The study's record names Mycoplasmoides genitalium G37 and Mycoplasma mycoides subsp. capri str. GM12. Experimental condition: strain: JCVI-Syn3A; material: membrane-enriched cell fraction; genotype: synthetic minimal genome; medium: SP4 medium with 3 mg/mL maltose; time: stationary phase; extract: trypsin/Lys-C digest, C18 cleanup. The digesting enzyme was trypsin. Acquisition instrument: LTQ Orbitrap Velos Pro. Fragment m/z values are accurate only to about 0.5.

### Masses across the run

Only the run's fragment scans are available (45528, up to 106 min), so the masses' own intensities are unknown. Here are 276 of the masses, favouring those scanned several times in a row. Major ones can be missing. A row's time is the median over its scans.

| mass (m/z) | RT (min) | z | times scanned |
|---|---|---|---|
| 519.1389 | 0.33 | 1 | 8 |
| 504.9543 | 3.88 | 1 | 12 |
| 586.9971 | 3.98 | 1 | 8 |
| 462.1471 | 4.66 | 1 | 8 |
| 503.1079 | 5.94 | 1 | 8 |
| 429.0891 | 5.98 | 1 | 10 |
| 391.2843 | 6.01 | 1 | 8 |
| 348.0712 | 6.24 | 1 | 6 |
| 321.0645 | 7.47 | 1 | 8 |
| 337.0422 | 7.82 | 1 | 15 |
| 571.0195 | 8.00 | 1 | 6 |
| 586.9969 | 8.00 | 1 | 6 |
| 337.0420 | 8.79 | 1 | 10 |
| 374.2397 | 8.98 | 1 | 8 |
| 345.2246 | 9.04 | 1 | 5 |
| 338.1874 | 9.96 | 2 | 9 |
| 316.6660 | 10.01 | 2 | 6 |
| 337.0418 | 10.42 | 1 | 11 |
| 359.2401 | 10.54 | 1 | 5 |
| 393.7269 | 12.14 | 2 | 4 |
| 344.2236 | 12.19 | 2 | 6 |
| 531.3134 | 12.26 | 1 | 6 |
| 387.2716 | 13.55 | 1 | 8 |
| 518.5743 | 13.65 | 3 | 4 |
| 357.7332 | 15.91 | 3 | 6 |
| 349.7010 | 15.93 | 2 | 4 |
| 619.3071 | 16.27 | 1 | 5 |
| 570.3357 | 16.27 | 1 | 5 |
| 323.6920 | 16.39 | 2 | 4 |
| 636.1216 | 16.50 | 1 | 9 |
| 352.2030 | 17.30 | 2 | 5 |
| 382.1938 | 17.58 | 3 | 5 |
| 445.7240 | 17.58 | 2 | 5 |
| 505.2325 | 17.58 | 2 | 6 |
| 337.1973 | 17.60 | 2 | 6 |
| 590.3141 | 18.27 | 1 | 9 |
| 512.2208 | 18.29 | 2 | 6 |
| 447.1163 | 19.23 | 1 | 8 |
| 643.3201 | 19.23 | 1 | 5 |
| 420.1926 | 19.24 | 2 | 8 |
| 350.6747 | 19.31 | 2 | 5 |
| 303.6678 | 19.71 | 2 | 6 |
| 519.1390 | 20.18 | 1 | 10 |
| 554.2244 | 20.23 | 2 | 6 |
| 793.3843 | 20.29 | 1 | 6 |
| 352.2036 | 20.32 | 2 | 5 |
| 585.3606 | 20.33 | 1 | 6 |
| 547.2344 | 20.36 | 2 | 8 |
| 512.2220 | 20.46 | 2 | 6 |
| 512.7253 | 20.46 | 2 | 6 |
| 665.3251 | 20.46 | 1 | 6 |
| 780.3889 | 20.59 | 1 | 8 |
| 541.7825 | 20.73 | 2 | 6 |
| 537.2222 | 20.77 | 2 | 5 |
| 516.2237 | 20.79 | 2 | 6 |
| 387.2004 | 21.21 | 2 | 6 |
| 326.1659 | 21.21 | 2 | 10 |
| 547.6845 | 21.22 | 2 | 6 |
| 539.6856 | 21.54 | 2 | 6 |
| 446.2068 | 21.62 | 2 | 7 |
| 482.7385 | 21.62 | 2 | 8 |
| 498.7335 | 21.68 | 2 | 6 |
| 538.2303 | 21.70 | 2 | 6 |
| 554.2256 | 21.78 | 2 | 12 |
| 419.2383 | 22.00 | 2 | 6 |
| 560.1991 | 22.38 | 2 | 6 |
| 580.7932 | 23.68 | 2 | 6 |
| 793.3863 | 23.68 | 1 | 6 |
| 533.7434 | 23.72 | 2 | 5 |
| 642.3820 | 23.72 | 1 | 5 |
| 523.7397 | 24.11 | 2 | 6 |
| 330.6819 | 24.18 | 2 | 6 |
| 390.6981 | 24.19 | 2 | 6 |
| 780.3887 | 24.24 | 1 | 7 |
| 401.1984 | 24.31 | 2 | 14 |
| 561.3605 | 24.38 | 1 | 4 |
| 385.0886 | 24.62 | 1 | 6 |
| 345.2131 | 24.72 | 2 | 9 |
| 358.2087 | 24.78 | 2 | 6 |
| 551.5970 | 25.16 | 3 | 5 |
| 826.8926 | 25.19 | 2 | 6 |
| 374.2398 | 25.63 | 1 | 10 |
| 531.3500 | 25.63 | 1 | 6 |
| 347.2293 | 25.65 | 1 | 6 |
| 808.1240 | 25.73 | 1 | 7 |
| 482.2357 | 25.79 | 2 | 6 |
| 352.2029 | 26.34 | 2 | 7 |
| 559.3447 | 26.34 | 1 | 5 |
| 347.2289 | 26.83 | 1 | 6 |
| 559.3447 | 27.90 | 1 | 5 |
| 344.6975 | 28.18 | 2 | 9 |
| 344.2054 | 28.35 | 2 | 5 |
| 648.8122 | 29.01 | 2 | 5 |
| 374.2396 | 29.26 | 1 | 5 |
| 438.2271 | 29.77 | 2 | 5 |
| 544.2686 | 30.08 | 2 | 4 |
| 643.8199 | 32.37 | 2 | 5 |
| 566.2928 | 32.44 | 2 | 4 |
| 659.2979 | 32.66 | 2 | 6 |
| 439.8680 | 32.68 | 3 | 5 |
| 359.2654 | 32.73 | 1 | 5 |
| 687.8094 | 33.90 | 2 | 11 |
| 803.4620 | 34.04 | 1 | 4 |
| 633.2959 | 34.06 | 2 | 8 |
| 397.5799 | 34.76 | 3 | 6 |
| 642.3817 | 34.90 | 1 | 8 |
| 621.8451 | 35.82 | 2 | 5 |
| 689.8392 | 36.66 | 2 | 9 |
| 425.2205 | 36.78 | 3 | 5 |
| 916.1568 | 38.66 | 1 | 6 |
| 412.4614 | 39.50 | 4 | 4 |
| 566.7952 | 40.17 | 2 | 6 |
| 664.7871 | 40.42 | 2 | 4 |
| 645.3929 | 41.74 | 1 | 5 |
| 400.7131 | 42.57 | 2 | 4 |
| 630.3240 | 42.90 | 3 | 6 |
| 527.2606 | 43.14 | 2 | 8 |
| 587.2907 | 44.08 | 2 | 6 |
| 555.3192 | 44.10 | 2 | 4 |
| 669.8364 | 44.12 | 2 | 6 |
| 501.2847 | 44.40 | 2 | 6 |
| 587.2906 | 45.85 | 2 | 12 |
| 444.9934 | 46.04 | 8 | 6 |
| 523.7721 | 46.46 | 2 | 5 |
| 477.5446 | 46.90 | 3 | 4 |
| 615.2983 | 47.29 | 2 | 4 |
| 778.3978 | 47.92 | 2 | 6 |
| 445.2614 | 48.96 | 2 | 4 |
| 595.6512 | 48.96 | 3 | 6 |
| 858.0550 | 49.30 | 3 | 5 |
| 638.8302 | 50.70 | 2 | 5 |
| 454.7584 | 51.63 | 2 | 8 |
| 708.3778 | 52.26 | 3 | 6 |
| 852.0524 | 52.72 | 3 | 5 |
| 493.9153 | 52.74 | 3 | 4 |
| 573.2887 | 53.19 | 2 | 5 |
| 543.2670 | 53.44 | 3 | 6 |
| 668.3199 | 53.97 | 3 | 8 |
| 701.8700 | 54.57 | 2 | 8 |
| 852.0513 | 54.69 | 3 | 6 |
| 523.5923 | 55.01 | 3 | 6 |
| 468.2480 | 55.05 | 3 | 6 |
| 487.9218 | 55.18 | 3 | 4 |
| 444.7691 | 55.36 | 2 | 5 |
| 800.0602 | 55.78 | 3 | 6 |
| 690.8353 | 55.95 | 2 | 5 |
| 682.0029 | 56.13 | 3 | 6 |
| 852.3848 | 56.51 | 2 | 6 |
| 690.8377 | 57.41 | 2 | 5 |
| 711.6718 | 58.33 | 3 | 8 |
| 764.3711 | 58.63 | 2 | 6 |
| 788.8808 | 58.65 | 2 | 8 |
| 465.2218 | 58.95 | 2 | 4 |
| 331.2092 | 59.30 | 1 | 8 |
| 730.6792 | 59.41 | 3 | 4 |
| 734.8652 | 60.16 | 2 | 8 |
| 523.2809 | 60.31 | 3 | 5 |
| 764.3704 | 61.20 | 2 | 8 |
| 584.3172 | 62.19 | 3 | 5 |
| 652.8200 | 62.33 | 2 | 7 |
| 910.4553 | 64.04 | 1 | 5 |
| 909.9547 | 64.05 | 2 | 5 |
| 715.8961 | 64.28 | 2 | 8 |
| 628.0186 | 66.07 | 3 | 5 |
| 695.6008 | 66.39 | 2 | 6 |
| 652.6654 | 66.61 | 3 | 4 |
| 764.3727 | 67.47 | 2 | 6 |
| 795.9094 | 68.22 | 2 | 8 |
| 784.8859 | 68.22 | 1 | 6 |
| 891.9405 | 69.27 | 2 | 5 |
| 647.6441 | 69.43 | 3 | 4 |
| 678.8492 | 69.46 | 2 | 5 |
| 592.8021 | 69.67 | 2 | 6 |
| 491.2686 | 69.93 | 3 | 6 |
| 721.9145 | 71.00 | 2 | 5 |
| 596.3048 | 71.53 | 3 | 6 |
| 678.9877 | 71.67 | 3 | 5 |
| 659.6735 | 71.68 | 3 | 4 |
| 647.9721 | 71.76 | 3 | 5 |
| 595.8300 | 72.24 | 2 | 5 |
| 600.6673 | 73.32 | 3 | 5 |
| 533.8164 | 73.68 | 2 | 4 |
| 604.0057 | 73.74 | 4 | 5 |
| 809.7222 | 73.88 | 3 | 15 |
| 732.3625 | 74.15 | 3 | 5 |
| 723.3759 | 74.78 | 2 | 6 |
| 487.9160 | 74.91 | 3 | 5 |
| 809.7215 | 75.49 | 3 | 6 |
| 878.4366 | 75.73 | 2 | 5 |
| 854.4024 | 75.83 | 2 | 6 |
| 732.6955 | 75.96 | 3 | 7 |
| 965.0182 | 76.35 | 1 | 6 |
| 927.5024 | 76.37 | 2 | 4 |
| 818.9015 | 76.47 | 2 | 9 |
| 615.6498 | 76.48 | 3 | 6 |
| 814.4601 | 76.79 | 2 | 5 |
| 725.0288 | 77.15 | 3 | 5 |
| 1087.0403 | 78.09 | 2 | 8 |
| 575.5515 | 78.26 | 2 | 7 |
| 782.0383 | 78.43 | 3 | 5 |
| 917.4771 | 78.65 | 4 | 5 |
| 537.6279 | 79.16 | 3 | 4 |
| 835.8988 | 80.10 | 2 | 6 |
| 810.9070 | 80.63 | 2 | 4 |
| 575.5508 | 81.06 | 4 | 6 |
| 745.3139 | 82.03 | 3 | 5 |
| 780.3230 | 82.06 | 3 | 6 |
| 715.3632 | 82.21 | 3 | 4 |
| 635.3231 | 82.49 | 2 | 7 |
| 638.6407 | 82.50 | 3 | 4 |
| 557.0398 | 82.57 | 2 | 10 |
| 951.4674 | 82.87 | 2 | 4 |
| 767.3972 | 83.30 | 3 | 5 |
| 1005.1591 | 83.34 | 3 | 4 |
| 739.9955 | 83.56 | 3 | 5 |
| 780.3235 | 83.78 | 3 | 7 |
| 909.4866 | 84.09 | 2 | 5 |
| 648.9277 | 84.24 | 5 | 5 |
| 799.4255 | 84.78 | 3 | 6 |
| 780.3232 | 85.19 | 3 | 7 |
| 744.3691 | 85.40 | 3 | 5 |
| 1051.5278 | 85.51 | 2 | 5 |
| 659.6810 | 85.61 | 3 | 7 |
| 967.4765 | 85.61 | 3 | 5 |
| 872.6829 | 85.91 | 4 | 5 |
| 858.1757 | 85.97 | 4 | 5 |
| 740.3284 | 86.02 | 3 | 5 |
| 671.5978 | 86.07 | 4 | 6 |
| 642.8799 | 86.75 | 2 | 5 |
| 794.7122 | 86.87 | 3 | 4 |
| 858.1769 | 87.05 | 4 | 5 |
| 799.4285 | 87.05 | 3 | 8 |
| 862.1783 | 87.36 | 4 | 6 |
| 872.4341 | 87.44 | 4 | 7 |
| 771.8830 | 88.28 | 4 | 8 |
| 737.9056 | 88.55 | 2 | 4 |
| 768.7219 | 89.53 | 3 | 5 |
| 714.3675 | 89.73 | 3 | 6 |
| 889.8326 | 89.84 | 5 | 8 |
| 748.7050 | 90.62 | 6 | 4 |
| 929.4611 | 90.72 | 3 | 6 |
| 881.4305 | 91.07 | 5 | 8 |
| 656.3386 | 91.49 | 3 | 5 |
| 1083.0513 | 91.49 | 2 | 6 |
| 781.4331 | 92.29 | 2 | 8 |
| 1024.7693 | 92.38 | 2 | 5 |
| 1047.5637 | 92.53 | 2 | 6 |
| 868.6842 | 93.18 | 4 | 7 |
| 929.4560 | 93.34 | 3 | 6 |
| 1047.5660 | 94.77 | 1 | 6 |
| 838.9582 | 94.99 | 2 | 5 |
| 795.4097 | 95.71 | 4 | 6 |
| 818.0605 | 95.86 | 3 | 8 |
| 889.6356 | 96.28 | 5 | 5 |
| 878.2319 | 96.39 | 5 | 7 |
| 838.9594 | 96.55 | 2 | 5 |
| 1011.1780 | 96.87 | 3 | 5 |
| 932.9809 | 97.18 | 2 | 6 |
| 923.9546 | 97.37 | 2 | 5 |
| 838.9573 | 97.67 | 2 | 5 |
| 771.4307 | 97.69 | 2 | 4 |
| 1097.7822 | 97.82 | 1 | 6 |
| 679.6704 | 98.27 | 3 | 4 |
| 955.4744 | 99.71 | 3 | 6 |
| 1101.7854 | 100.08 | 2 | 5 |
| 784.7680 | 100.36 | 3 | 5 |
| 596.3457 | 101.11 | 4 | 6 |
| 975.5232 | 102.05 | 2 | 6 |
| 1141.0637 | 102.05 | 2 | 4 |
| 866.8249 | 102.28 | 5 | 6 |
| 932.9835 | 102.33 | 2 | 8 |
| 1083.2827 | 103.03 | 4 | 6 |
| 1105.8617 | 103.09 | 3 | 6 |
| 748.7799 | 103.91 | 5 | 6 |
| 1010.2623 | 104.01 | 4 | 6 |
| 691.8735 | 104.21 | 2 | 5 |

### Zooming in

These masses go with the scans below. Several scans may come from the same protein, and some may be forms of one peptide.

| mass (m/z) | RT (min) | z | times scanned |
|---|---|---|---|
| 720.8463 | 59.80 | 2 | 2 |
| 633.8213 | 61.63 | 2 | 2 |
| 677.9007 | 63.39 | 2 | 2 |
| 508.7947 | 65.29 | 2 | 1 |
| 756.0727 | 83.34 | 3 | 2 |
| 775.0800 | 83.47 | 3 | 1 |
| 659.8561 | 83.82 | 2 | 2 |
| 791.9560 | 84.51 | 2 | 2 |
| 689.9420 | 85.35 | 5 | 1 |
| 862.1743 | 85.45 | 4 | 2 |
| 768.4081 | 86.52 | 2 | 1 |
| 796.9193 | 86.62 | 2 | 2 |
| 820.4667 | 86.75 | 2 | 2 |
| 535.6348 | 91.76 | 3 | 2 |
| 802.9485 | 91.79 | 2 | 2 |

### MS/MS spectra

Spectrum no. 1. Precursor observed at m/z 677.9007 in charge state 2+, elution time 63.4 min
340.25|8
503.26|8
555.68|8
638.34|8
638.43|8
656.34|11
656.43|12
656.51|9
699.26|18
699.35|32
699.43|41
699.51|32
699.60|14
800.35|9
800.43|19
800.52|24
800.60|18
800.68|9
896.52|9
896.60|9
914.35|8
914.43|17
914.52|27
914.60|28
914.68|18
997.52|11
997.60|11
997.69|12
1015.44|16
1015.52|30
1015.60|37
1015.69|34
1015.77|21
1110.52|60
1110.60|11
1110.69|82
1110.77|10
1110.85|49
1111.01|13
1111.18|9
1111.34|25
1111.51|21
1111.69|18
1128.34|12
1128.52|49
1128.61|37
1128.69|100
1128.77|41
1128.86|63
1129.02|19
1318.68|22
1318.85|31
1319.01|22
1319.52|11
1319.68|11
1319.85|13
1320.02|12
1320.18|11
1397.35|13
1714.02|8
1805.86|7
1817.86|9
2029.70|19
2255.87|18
Plausible peptides:
- IILTNTPVAGVEK (90%)
Annotated peaks: 340.25 is b3+ | 503.26 is y5+ | 638.43 is b6-H2O+ | 656.43 is b6+ | 699.43 is y7+ | 800.52 is y8+ | 896.60 is y9-H2O+ | 914.60 is y9+ | 997.69 is y10-H2O+ | 1015.60 is y10+ | 1110.60 is y11-H2O+ | 1111.69 is y11-NH3+ | 1128.69 is y11+

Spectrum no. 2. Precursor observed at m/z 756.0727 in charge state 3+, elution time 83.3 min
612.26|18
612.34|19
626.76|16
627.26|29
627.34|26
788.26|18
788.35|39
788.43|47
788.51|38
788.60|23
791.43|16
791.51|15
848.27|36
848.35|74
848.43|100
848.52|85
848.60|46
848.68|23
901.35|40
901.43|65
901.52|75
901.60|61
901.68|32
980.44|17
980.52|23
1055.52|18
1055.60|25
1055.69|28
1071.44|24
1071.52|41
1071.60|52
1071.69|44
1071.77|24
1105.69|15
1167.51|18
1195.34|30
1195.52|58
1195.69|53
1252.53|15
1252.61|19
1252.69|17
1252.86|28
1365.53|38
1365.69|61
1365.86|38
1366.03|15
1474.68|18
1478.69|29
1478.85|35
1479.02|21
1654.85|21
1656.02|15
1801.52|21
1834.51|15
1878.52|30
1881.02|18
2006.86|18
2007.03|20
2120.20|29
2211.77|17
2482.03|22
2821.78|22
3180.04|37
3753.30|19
Plausible peptides:
- AAIEAGVNNQNIGIIDNGEILK (90%)
Annotated peaks: 612.34 is b7+ | 627.26 is b13++ | 788.43 is y7+ | 901.52 is y8+ | 1071.60 is y10+ | 1195.52 is b12+ | 1252.86 is b13+ | 1365.69 is b14+ | 1478.85 is b15+ | 1654.85 is y15+ | 1656.02 is y15+ isotope | 2007.03 is b20+ | 2120.20 is b21+

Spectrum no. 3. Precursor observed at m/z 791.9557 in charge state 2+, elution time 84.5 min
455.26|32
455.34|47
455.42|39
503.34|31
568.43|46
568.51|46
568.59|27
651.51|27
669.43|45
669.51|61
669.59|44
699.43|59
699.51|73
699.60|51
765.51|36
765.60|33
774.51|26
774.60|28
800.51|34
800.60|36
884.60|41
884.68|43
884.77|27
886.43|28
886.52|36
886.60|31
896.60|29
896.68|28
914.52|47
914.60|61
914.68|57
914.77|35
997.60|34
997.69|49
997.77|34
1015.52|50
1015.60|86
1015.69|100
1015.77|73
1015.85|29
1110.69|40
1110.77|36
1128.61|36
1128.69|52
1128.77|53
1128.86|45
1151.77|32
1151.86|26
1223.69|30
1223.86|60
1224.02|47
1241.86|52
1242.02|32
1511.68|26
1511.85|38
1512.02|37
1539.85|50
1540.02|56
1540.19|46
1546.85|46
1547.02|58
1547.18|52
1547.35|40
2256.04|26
Compared with scan 1, this peptide measures about 228.11 Da heavier. Shared peaks include scan 1's y5+, y7+, y8+, y9+, y10+ and y11+. Moved by the same mass: that scan's b3+ to 568.43 (b5+ here), b6+ to 884.68 (b8+ here).
Plausible peptides:
- DLIILTNTPVAGVEK (99%)
Annotated peaks: 455.34 is b4+ | 503.34 is y5+ | 568.43 is b5+ | 651.51 is b6-H2O+ | 669.51 is b6+ | 699.51 is y7+ | 765.51 is b7-H2O+ | 800.60 is y8+ | 884.68 is b8+ | 896.60 is y9-H2O+ | 914.60 is y9+ | 1015.69 is y10+ | 1128.77 is y11+ | 1151.77 is b11+ | 1241.86 is y12+

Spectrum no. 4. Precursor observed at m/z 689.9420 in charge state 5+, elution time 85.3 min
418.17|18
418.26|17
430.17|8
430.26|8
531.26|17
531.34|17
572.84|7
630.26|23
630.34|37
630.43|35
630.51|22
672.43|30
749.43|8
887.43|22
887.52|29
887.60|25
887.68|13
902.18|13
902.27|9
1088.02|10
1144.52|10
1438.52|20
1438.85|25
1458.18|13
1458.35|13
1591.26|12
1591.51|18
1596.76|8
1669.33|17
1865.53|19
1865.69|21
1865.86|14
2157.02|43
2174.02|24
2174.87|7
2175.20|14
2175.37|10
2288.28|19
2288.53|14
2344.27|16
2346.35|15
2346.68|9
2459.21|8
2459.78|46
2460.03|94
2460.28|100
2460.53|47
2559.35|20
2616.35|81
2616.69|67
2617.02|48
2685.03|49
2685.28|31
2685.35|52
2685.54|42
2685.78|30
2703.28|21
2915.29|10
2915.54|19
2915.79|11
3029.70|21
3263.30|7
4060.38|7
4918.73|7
Plausible peptides:
- NHLAISEHSAEHGNVYVDGSGIGDVGSIVLNER (90%)
Annotated peaks: 418.17 is y3+ | 531.26 is y4+ | 630.34 is y5+ | 749.43 is b14++ | 887.52 is y8+ | 902.18 is b27+++ | 1088.02 is b21++ | 1144.52 is b22++ | 1458.18 is b29++ | 1596.76 is b15+ | 2157.02 is b21-H2O+ | 2288.28 is b22+ | 2460.28 is b24+ | 2559.35 is b25+ | 2616.35 is b26+ | 2685.35 is b27-H2O+ | 2703.28 is b27+ | 2915.54 is b29+

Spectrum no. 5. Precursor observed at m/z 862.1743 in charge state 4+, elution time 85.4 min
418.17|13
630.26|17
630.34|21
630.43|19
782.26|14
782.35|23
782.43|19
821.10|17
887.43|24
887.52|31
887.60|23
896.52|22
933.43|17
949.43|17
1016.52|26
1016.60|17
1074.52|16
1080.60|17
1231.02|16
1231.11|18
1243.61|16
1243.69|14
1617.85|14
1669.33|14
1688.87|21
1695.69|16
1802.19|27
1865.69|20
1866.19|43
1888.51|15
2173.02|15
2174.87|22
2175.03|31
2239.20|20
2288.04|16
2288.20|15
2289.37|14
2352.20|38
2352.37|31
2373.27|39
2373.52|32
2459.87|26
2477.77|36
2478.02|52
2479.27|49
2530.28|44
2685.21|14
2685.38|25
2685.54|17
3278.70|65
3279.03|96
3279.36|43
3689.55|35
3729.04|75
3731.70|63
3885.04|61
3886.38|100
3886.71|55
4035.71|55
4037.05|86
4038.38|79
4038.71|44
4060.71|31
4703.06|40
Same neutral mass as scan 4, in a different charge state and at about the same time. The peaks in common include that scan's b22+, b24+, y3+, y5+ and y8+.
Plausible peptides:
- NHLAISEHSAEHGNVYVDGSGIGDVGSIVLNER (60%)
Annotated peaks: 418.17 is y3+ | 630.34 is y5+ | 782.35 is b23+++ | 821.10 is b24+++ | 887.52 is y8+ | 1231.02 is b24++ | 2175.03 is b21+ | 2239.20 is y22-H2O+ | 2288.04 is b22+ | 2459.87 is b24+ | 2685.38 is b27-H2O+

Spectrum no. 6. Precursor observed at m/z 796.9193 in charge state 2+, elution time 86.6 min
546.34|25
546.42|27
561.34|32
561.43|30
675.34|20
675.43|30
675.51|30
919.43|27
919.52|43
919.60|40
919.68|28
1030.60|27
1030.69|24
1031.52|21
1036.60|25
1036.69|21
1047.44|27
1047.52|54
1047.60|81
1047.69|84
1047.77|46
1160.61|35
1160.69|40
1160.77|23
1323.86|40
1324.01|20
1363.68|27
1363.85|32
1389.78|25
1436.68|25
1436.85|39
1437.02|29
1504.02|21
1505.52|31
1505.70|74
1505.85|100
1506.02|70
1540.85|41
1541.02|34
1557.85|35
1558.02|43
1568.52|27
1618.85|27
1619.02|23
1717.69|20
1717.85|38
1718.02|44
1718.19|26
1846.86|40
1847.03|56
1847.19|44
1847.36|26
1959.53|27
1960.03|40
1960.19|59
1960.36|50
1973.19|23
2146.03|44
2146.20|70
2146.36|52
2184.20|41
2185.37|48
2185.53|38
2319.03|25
Plausible peptides: no reliable match

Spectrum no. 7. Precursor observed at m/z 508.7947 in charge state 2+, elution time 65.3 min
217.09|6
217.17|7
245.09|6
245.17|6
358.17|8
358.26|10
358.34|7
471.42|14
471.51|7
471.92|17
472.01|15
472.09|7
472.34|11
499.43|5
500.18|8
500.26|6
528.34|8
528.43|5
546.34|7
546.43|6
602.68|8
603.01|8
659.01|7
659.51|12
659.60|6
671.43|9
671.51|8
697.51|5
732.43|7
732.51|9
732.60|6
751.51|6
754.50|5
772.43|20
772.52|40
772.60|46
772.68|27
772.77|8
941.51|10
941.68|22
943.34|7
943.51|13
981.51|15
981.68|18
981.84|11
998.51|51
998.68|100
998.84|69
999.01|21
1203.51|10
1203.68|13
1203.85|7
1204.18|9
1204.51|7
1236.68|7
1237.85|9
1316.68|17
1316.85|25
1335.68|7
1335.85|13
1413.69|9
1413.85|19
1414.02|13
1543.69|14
Plausible peptides:
- MLTSILNPK (90%)
Annotated peaks: 217.17 is a2+ | 245.17 is b2+ | 358.26 is y3+ | 471.42 is y4+ | 500.18 is precursor-H2O++ | 528.34 is b5-H2O+ | 546.34 is b5+ | 659.51 is b6+ | 671.43 is y6+ | 754.50 is y7-H2O+ | 772.60 is y7+

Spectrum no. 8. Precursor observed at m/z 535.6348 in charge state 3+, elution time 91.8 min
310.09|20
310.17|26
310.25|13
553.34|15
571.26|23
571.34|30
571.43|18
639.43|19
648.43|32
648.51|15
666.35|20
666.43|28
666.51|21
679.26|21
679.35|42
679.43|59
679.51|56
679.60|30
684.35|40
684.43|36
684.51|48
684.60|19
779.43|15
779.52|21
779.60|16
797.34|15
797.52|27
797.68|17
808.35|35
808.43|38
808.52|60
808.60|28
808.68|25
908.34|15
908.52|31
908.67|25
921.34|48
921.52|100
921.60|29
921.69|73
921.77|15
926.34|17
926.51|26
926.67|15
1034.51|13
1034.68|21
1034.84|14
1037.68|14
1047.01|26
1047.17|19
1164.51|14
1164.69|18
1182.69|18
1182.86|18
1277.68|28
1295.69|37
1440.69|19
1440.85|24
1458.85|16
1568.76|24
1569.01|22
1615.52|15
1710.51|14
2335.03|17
Plausible peptides:
- EITNLILEGQALYK (99%)
Annotated peaks: 310.17 is y2+ | 553.34 is b5-H2O+ | 571.34 is b5+ | 639.43 is b12-H2O++ | 648.43 is b12++ | 666.43 is b6-H2O+ | 679.43 is y6+ | 684.51 is b6+ | 779.52 is b7-H2O+ | 797.52 is b7+ | 808.52 is y7+ | 908.52 is b8-H2O+ | 921.52 is y8+ | 926.51 is b8+ | 1034.68 is y9+ | 1164.69 is b11-H2O+ | 1182.69 is b11+ | 1277.68 is b12-H2O+ | 1295.69 is b12+ | 1440.85 is b13-H2O+ | 1458.85 is b13+

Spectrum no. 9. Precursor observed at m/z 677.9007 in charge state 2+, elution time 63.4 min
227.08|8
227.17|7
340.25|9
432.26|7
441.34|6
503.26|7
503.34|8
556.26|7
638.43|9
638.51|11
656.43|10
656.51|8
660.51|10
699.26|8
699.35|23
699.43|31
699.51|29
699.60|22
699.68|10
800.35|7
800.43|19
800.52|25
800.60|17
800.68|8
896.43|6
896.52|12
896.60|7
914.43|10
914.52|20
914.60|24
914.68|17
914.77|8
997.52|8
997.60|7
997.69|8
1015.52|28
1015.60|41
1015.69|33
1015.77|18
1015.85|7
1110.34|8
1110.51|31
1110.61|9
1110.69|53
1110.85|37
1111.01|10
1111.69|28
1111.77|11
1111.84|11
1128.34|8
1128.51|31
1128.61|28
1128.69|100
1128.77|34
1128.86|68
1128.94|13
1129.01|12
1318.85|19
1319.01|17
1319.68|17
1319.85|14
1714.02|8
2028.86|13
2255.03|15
The same precursor as scan 1 and at about the same time. Shared peaks include scan 1's b3+, b6+, y5+, y7+, y8+, y9+, y10+ and y11+.
Plausible peptides:
- IILTNTPVAGVEK (99%)
Annotated peaks: 227.08 is b2+ | 340.25 is b3+ | 432.26 is y4+ | 441.34 is b4+ | 503.34 is y5+ | 638.51 is b6-H2O+ | 656.43 is b6+ | 699.43 is y7+ | 800.52 is y8+ | 896.52 is y9-H2O+ | 914.60 is y9+ | 997.69 is y10-H2O+ | 1015.60 is y10+ | 1110.61 is y11-H2O+ | 1128.69 is y11+

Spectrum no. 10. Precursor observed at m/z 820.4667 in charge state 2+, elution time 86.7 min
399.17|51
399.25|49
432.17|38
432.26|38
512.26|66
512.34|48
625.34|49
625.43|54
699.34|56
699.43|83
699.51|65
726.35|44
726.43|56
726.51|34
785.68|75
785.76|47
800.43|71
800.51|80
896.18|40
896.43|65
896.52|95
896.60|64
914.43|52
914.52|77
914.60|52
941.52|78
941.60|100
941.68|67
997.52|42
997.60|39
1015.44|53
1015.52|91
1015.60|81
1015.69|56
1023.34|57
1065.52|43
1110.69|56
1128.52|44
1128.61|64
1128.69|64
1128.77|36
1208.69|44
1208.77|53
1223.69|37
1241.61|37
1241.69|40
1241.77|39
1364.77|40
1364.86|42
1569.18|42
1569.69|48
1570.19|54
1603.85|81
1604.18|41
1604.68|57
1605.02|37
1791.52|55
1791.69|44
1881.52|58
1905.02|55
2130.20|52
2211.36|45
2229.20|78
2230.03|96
Against scan 3, this peptide measures about 57.02 Da heavier. Shared peaks include scan 3's y7+, y8+, y9+, y10+, y11+ and y12+. Shifted by that mass: scan 3's b4+ to 512.26, b5+ to 625.43, b6+ to 726.43, b8+ to 941.60, b11+ to 1208.77.
Plausible peptides:
- [Carbamidomethyl]-DLIILTNTPVAGVEK (75%)
Annotated peaks: 399.17 is b3+ | 432.17 is y4+ | 512.26 is b4+ | 625.43 is b5+ | 699.43 is y7+ | 726.43 is b6+ | 800.51 is y8+ | 914.52 is y9+ | 941.60 is b8+ | 1015.52 is y10+ | 1128.61 is y11+ | 1208.77 is b11+ | 1241.69 is y12+ | 1364.86 is b13+

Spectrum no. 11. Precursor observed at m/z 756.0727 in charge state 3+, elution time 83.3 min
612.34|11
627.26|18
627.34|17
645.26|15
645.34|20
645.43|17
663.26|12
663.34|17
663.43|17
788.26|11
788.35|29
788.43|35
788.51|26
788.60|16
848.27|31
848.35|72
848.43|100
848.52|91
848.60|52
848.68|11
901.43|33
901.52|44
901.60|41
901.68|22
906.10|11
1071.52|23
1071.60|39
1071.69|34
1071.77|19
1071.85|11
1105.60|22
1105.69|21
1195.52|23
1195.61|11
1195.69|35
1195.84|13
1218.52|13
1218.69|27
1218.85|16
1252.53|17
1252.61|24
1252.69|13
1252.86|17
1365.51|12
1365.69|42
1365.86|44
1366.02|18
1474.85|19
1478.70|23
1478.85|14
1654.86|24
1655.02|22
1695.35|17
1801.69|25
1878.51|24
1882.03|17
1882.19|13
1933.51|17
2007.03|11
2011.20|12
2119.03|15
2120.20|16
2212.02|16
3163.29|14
The same precursor as scan 2 and at about the same time. Recurring here: scan 2's b13++, b14+, b15+, b20+, y7+, y8+, y10+ and y15+.
Plausible peptides:
- AAIEAGVNNQNIGIIDNGEILK (90%)
Annotated peaks: 612.34 is b7+ | 627.26 is b13++ | 788.43 is y7+ | 901.52 is y8+ | 906.10 is y17++ | 1071.60 is y10+ | 1195.69 is b12+ | 1252.61 is b13+ | 1365.86 is b14+ | 1478.70 is b15+ | 1654.86 is y15+ | 1882.03 is y18+ | 2007.03 is b20+ | 2011.20 is y19+

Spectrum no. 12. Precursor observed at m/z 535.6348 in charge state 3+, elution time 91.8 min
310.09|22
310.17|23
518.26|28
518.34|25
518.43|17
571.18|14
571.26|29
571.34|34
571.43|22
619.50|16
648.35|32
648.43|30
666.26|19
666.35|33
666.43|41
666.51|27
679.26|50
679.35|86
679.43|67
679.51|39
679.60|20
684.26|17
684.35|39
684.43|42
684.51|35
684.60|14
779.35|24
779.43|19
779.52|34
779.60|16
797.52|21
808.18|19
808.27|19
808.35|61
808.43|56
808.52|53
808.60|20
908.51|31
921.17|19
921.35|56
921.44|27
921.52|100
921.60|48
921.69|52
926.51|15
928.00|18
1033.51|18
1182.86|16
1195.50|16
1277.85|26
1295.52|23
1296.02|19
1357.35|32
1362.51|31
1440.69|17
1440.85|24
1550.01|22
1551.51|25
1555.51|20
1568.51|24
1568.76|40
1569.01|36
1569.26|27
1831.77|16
The same precursor as scan 8 and at about the same time. Recurring here: scan 8's b8+, b11+, b12+, b12++, y2+, y6+, y7+ and y8+.
Plausible peptides:
- EITNLILEGQALYK (99%)
Annotated peaks: 310.17 is y2+ | 518.26 is y9++ | 571.34 is b5+ | 648.35 is b12++ | 666.43 is b6-H2O+ | 679.35 is y6+ | 684.43 is b6+ | 779.43 is b7-H2O+ | 797.52 is b7+ | 808.35 is y7+ | 921.52 is y8+ | 926.51 is b8+ | 1182.86 is b11+ | 1295.52 is b12+ | 1440.85 is b13-H2O+

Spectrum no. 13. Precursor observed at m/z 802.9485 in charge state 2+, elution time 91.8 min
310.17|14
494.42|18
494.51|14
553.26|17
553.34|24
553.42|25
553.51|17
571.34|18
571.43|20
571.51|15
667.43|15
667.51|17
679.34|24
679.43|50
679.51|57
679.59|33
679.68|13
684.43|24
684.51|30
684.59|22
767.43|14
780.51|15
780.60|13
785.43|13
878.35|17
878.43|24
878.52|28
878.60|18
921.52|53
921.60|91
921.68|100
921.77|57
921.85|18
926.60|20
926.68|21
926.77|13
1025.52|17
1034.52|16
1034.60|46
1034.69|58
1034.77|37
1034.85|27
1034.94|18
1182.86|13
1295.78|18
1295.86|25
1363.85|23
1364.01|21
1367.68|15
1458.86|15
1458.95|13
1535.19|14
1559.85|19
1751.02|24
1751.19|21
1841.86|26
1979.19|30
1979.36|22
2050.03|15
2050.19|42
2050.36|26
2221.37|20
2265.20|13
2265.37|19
Same neutral mass as scan 8, in a different charge state and at about the same time. The peaks in common include that scan's b8+, b11+, b12+, b13+, y2+, y6+, y8+ and y9+.
Plausible peptides:
- EITNLILEGQALYK (90%)
Annotated peaks: 310.17 is y2+ | 494.42 is y4+ | 553.42 is b5-H2O+ | 571.43 is b5+ | 667.51 is b6-NH3+ | 679.51 is y6+ | 684.51 is b6+ | 780.51 is b7-NH3+ | 921.68 is y8+ | 926.68 is b8+ | 1034.69 is y9+ | 1182.86 is b11+ | 1295.86 is b12+ | 1458.86 is b13+

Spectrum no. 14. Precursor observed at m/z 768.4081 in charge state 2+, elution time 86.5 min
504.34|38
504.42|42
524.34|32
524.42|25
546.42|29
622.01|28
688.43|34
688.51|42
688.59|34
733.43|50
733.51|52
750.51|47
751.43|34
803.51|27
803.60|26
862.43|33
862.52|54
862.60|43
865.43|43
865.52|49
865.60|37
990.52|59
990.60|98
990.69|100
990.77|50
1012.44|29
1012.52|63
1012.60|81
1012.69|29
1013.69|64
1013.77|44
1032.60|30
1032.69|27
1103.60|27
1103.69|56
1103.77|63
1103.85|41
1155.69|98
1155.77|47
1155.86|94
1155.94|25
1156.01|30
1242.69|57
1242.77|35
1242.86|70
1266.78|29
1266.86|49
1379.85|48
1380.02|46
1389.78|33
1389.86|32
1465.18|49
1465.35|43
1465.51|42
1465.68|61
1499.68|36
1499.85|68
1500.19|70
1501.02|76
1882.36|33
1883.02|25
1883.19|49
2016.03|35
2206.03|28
Plausible peptides:
- GVLYIQEDNPIFK (90%)
Annotated peaks: 504.42 is y4+ | 546.42 is b5+ | 733.51 is y6+ | 803.51 is b7+ | 862.52 is y7+ | 990.69 is y8+ | 1032.60 is b9+ | 1103.77 is y9+ | 1242.86 is b11+ | 1266.86 is y10+ | 1379.85 is y11+ | 1389.78 is b12+

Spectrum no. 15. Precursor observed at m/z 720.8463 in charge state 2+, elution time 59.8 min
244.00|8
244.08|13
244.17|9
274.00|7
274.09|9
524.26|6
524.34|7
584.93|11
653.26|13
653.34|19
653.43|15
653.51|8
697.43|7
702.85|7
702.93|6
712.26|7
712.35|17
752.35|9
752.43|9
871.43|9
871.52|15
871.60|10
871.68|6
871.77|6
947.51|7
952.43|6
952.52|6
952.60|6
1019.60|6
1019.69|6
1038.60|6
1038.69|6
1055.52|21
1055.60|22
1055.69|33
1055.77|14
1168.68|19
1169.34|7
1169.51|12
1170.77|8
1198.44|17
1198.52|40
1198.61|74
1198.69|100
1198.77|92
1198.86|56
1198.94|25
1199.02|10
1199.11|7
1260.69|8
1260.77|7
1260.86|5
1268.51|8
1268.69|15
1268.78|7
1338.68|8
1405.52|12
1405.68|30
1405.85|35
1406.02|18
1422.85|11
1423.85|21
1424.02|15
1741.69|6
Plausible peptides:
- ATSNDSLVEFTEK (70%)
Annotated peaks: 524.34 is y4+ | 653.34 is y5+ | 752.35 is y6+ | 952.60 is y8+ | 1268.69 is y11+

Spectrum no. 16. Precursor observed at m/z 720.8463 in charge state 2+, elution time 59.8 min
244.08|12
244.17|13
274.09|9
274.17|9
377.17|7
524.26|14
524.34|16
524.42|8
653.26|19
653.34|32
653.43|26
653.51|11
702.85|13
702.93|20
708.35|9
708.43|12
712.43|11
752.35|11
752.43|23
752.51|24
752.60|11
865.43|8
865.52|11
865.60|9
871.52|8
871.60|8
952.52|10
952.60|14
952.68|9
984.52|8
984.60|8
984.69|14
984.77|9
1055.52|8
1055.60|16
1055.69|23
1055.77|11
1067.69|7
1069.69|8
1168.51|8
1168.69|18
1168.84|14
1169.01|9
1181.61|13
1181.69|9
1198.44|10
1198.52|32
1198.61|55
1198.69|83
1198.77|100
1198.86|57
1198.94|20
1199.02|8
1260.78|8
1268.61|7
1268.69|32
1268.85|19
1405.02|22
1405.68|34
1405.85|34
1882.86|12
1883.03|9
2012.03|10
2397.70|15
Plausible peptides:
- ATSNDSLVEFTEK (90%)
Annotated peaks: 377.17 is y3+ | 524.34 is y4+ | 653.34 is y5+ | 752.51 is y6+ | 865.52 is y7+ | 952.60 is y8+ | 1067.69 is y9+ | 1181.61 is y10+ | 1268.69 is y11+

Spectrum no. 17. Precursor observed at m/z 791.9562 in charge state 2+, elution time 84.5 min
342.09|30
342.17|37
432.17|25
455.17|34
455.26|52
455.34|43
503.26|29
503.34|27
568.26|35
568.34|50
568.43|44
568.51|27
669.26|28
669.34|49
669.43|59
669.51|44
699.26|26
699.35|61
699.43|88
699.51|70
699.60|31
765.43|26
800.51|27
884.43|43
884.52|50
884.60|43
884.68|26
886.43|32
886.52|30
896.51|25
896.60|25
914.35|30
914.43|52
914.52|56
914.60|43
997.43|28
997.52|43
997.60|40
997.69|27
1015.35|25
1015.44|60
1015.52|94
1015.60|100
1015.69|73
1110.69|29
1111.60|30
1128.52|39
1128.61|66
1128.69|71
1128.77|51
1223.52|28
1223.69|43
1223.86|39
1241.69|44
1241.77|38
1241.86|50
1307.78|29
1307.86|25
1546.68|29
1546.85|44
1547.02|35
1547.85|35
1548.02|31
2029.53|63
Same precursor as scan 3 and at about the same time. Recurring here: that scan's b8+, y5+, y7+, y8+, y9+, y10+, y11+ and y12+.
Plausible peptides:
- DLIILTNTPVAGVEK (99%)
Annotated peaks: 342.17 is b3+ | 432.17 is y4+ | 455.26 is b4+ | 503.26 is y5+ | 568.34 is b5+ | 669.43 is b6+ | 699.43 is y7+ | 765.43 is b7-H2O+ | 800.51 is y8+ | 884.52 is b8+ | 896.51 is y9-H2O+ | 914.52 is y9+ | 1015.60 is y10+ | 1110.69 is y11-H2O+ | 1128.69 is y11+ | 1241.86 is y12+ | 1307.78 is b13+

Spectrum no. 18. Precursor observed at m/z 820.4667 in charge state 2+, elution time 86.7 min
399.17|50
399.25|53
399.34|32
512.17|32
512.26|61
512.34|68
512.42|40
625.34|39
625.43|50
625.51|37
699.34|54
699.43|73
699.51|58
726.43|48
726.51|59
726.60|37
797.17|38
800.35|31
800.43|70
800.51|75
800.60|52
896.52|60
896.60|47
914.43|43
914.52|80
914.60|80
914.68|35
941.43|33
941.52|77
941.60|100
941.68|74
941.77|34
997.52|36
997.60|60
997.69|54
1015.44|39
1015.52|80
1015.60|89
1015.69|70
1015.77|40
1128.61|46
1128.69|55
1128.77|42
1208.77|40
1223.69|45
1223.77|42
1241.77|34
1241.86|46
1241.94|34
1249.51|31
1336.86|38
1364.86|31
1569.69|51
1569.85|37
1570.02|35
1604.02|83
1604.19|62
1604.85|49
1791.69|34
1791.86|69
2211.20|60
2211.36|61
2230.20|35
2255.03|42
Compared with scan 17, this peptide measures about 57.02 Da heavier. The peaks in common include that scan's y7+, y8+, y9+, y10+, y11+ and y12+. Moved by the same mass: that scan's b3+ to 399.25, b4+ to 512.34, b5+ to 625.43, b6+ to 726.51, b8+ to 941.60.
Plausible peptides:
- [Carbamidomethyl]-DLIILTNTPVAGVEK (70%)
Annotated peaks: 399.25 is b3+ | 512.34 is b4+ | 625.43 is b5+ | 699.43 is y7+ | 726.51 is b6+ | 800.51 is y8+ | 914.52 is y9+ | 941.60 is b8+ | 1015.60 is y10+ | 1128.69 is y11+ | 1208.77 is b11+ | 1241.86 is y12+ | 1364.86 is b13+

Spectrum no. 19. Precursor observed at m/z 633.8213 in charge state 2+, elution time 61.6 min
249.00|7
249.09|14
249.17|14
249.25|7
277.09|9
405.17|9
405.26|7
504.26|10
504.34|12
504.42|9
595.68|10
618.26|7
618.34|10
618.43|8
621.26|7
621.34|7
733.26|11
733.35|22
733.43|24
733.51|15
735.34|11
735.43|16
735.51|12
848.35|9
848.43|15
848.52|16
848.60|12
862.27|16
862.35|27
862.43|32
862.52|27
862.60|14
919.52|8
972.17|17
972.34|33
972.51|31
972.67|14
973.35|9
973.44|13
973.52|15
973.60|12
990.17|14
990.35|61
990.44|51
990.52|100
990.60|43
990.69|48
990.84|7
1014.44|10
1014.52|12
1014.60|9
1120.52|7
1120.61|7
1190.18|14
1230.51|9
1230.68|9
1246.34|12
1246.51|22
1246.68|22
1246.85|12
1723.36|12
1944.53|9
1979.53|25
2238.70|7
Relative to scan 14, the neutral mass is about 269.17 Da lighter. Recurring here: that scan's y4+, y6+, y7+ and y8+. Moved by the same mass: that scan's b5+ to 277.09 (b2+ here), b12+ to 1120.61 (b9+ here).
Plausible peptides:
- YIQEDNPIFK (99%)
Annotated peaks: 249.17 is a2+ | 277.09 is b2+ | 405.17 is b3+ | 504.34 is y4+ | 618.34 is y5+ | 621.34 is a5+ | 733.43 is y6+ | 735.43 is a6+ | 862.43 is y7+ | 972.51 is y8-H2O+ | 990.52 is y8+ | 1120.61 is b9+

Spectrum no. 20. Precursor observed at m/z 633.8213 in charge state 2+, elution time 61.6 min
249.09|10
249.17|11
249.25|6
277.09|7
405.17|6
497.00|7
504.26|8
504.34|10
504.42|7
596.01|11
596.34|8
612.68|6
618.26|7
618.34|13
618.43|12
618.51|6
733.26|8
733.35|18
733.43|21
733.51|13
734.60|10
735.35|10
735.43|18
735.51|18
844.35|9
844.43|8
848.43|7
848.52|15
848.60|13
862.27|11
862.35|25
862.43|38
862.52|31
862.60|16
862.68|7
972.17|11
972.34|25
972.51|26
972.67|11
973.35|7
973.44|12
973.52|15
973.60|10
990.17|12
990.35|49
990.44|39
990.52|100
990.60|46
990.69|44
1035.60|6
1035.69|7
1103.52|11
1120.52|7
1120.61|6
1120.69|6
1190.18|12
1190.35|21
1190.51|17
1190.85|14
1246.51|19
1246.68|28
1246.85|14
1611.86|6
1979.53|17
Same precursor as scan 19 and at about the same time. Recurring here: that scan's b3+, b9+, y4+, y5+, y6+, y7+ and y8+.
Plausible peptides:
- YIQEDNPIFK (99%)
Annotated peaks: 249.17 is a2+ | 405.17 is b3+ | 504.34 is y4+ | 618.34 is y5+ | 733.43 is y6+ | 735.43 is a6+ | 844.35 is y7-H2O+ | 862.43 is y7+ | 972.51 is y8-H2O+ | 990.52 is y8+ | 1103.52 is y9+ or b9-NH3+ | 1120.52 is b9+

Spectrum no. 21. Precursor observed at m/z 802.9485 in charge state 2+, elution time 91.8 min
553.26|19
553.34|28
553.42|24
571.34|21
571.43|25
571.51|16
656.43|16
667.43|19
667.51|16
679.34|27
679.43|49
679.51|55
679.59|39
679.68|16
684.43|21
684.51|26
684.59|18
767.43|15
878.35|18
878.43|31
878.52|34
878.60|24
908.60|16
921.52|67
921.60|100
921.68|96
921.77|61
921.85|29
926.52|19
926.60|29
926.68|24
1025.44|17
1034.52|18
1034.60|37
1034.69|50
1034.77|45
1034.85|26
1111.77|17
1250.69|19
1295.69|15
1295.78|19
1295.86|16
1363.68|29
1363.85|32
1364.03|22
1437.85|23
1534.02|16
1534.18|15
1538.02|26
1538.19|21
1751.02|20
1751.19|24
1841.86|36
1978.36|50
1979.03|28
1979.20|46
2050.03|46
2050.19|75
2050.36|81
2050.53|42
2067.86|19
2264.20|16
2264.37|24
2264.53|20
Same precursor as scan 13 and at about the same time. Recurring here: that scan's b5+, b6+, b8+, b12+, y6+, y8+ and y9+.
Plausible peptides:
- EITNLILEGQALYK (90%)
Annotated peaks: 553.34 is b5-H2O+ | 571.43 is b5+ | 656.43 is a6+ | 667.43 is b6-NH3+ | 679.51 is y6+ | 684.51 is b6+ | 908.60 is b8-H2O+ | 921.60 is y8+ | 926.60 is b8+ | 1034.69 is y9+ | 1111.77 is b10+ | 1295.78 is b12+

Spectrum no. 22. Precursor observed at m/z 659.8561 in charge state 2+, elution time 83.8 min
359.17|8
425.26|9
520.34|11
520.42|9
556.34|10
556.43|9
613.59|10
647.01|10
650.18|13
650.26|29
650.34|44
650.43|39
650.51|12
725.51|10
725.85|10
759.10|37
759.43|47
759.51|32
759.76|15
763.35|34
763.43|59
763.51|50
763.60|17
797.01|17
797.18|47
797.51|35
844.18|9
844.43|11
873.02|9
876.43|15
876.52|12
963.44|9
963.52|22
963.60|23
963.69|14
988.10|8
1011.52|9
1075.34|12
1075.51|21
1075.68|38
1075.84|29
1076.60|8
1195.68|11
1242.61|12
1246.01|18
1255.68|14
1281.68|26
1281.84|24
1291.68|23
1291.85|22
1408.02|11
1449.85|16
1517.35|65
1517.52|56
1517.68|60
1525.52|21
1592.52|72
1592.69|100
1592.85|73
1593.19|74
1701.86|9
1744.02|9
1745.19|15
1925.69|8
Plausible peptides:
- ELISLIDTQMR (90%)
Annotated peaks: 425.26 is b4-H2O+ | 556.34 is b5+ | 650.34 is y5+ | 763.43 is y6+ | 876.43 is y7+ | 963.60 is y8+

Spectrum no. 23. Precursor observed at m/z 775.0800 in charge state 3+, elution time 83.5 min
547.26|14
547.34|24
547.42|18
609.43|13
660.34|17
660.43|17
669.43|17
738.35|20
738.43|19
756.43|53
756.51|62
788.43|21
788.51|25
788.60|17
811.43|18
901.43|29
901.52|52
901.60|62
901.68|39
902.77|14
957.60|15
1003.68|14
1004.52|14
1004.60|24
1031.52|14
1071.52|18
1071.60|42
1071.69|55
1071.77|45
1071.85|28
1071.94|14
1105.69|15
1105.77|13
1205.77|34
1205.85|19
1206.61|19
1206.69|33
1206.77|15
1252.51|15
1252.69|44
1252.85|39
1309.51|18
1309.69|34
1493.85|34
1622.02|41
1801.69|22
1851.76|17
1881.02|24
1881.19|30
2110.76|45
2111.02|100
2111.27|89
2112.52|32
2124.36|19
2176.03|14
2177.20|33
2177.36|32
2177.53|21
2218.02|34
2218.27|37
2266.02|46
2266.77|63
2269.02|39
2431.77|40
Plausible peptides:
- [Carbamidomethyl]-AAIEAGVNNQNIGIIDNGEILK (35%)
Annotated peaks: 669.43 is b7+ | 788.51 is y7+ | 901.60 is y8+ | 1071.69 is y10+ | 1252.69 is b12+ | 1309.69 is b13+ | 2177.20 is b21+

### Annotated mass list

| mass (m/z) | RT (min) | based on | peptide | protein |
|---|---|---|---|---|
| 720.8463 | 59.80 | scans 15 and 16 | ATSNDSLVEFTEK | Metallo-beta-lactamase superfamily protein (A0AAE2EJF7) |
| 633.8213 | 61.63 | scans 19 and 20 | YIQEDNPIFK | Metallo-beta-lactamase superfamily protein (A0AAE2EJF7) |
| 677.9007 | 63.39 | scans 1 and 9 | IILTNTPVAGVEK | Metallo-beta-lactamase superfamily protein (A0AAE2EJF7) |
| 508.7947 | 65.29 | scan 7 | MLTSILNPK | Metallo-beta-lactamase superfamily protein (A0AAE2EJF7) |
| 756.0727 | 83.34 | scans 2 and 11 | AAIEAGVNNQNIGIIDNGEILK | Metallo-beta-lactamase superfamily protein (A0AAE2EJF7) |
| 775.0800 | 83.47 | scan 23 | [Carbamidomethyl]-AAIEAGVNNQNIGIIDNGEILK (only a guess) | Metallo-beta-lactamase superfamily protein (A0AAE2EJF7), if the peptide is right |
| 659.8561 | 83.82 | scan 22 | ELISLIDTQMR | Metallo-beta-lactamase superfamily protein (A0AAE2EJF7) |
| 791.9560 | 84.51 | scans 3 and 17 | DLIILTNTPVAGVEK | Metallo-beta-lactamase superfamily protein (A0AAE2EJF7) |
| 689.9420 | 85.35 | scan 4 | NHLAISEHSAEHGNVYVDGSGIGDVGSIVLNER | Metallo-beta-lactamase superfamily protein (A0AAE2EJF7) |
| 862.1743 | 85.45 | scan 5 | NHLAISEHSAEHGNVYVDGSGIGDVGSIVLNER (uncertain) | Metallo-beta-lactamase superfamily protein (A0AAE2EJF7), if the peptide is right |
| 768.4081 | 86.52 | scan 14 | GVLYIQEDNPIFK | Metallo-beta-lactamase superfamily protein (A0AAE2EJF7) |
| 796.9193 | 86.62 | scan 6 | unassigned | - |
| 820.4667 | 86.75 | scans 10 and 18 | [Carbamidomethyl]-DLIILTNTPVAGVEK (uncertain) | Metallo-beta-lactamase superfamily protein (A0AAE2EJF7), if the peptide is right |
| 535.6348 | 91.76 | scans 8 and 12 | EITNLILEGQALYK | Metallo-beta-lactamase superfamily protein (A0AAE2EJF7) |
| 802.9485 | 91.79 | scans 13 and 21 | EITNLILEGQALYK | Metallo-beta-lactamase superfamily protein (A0AAE2EJF7) |

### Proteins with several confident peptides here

- Scans 1, 2, 3, 4, 7, 8, 9, 11, 12, 13, 14, 16, 17, 19, 20, 21 and 22: 10 peptides of Metallo-beta-lactamase superfamily protein (TS59_0332, A0AAE2EJF7, Mycoplasma mycoides). These scans cover residues 307-334, 370-378, 396-417, 421-453, 474-497 and 502-515 of its 583 residues. Scans 5, 10, 15, 18 and 23 may belong here too.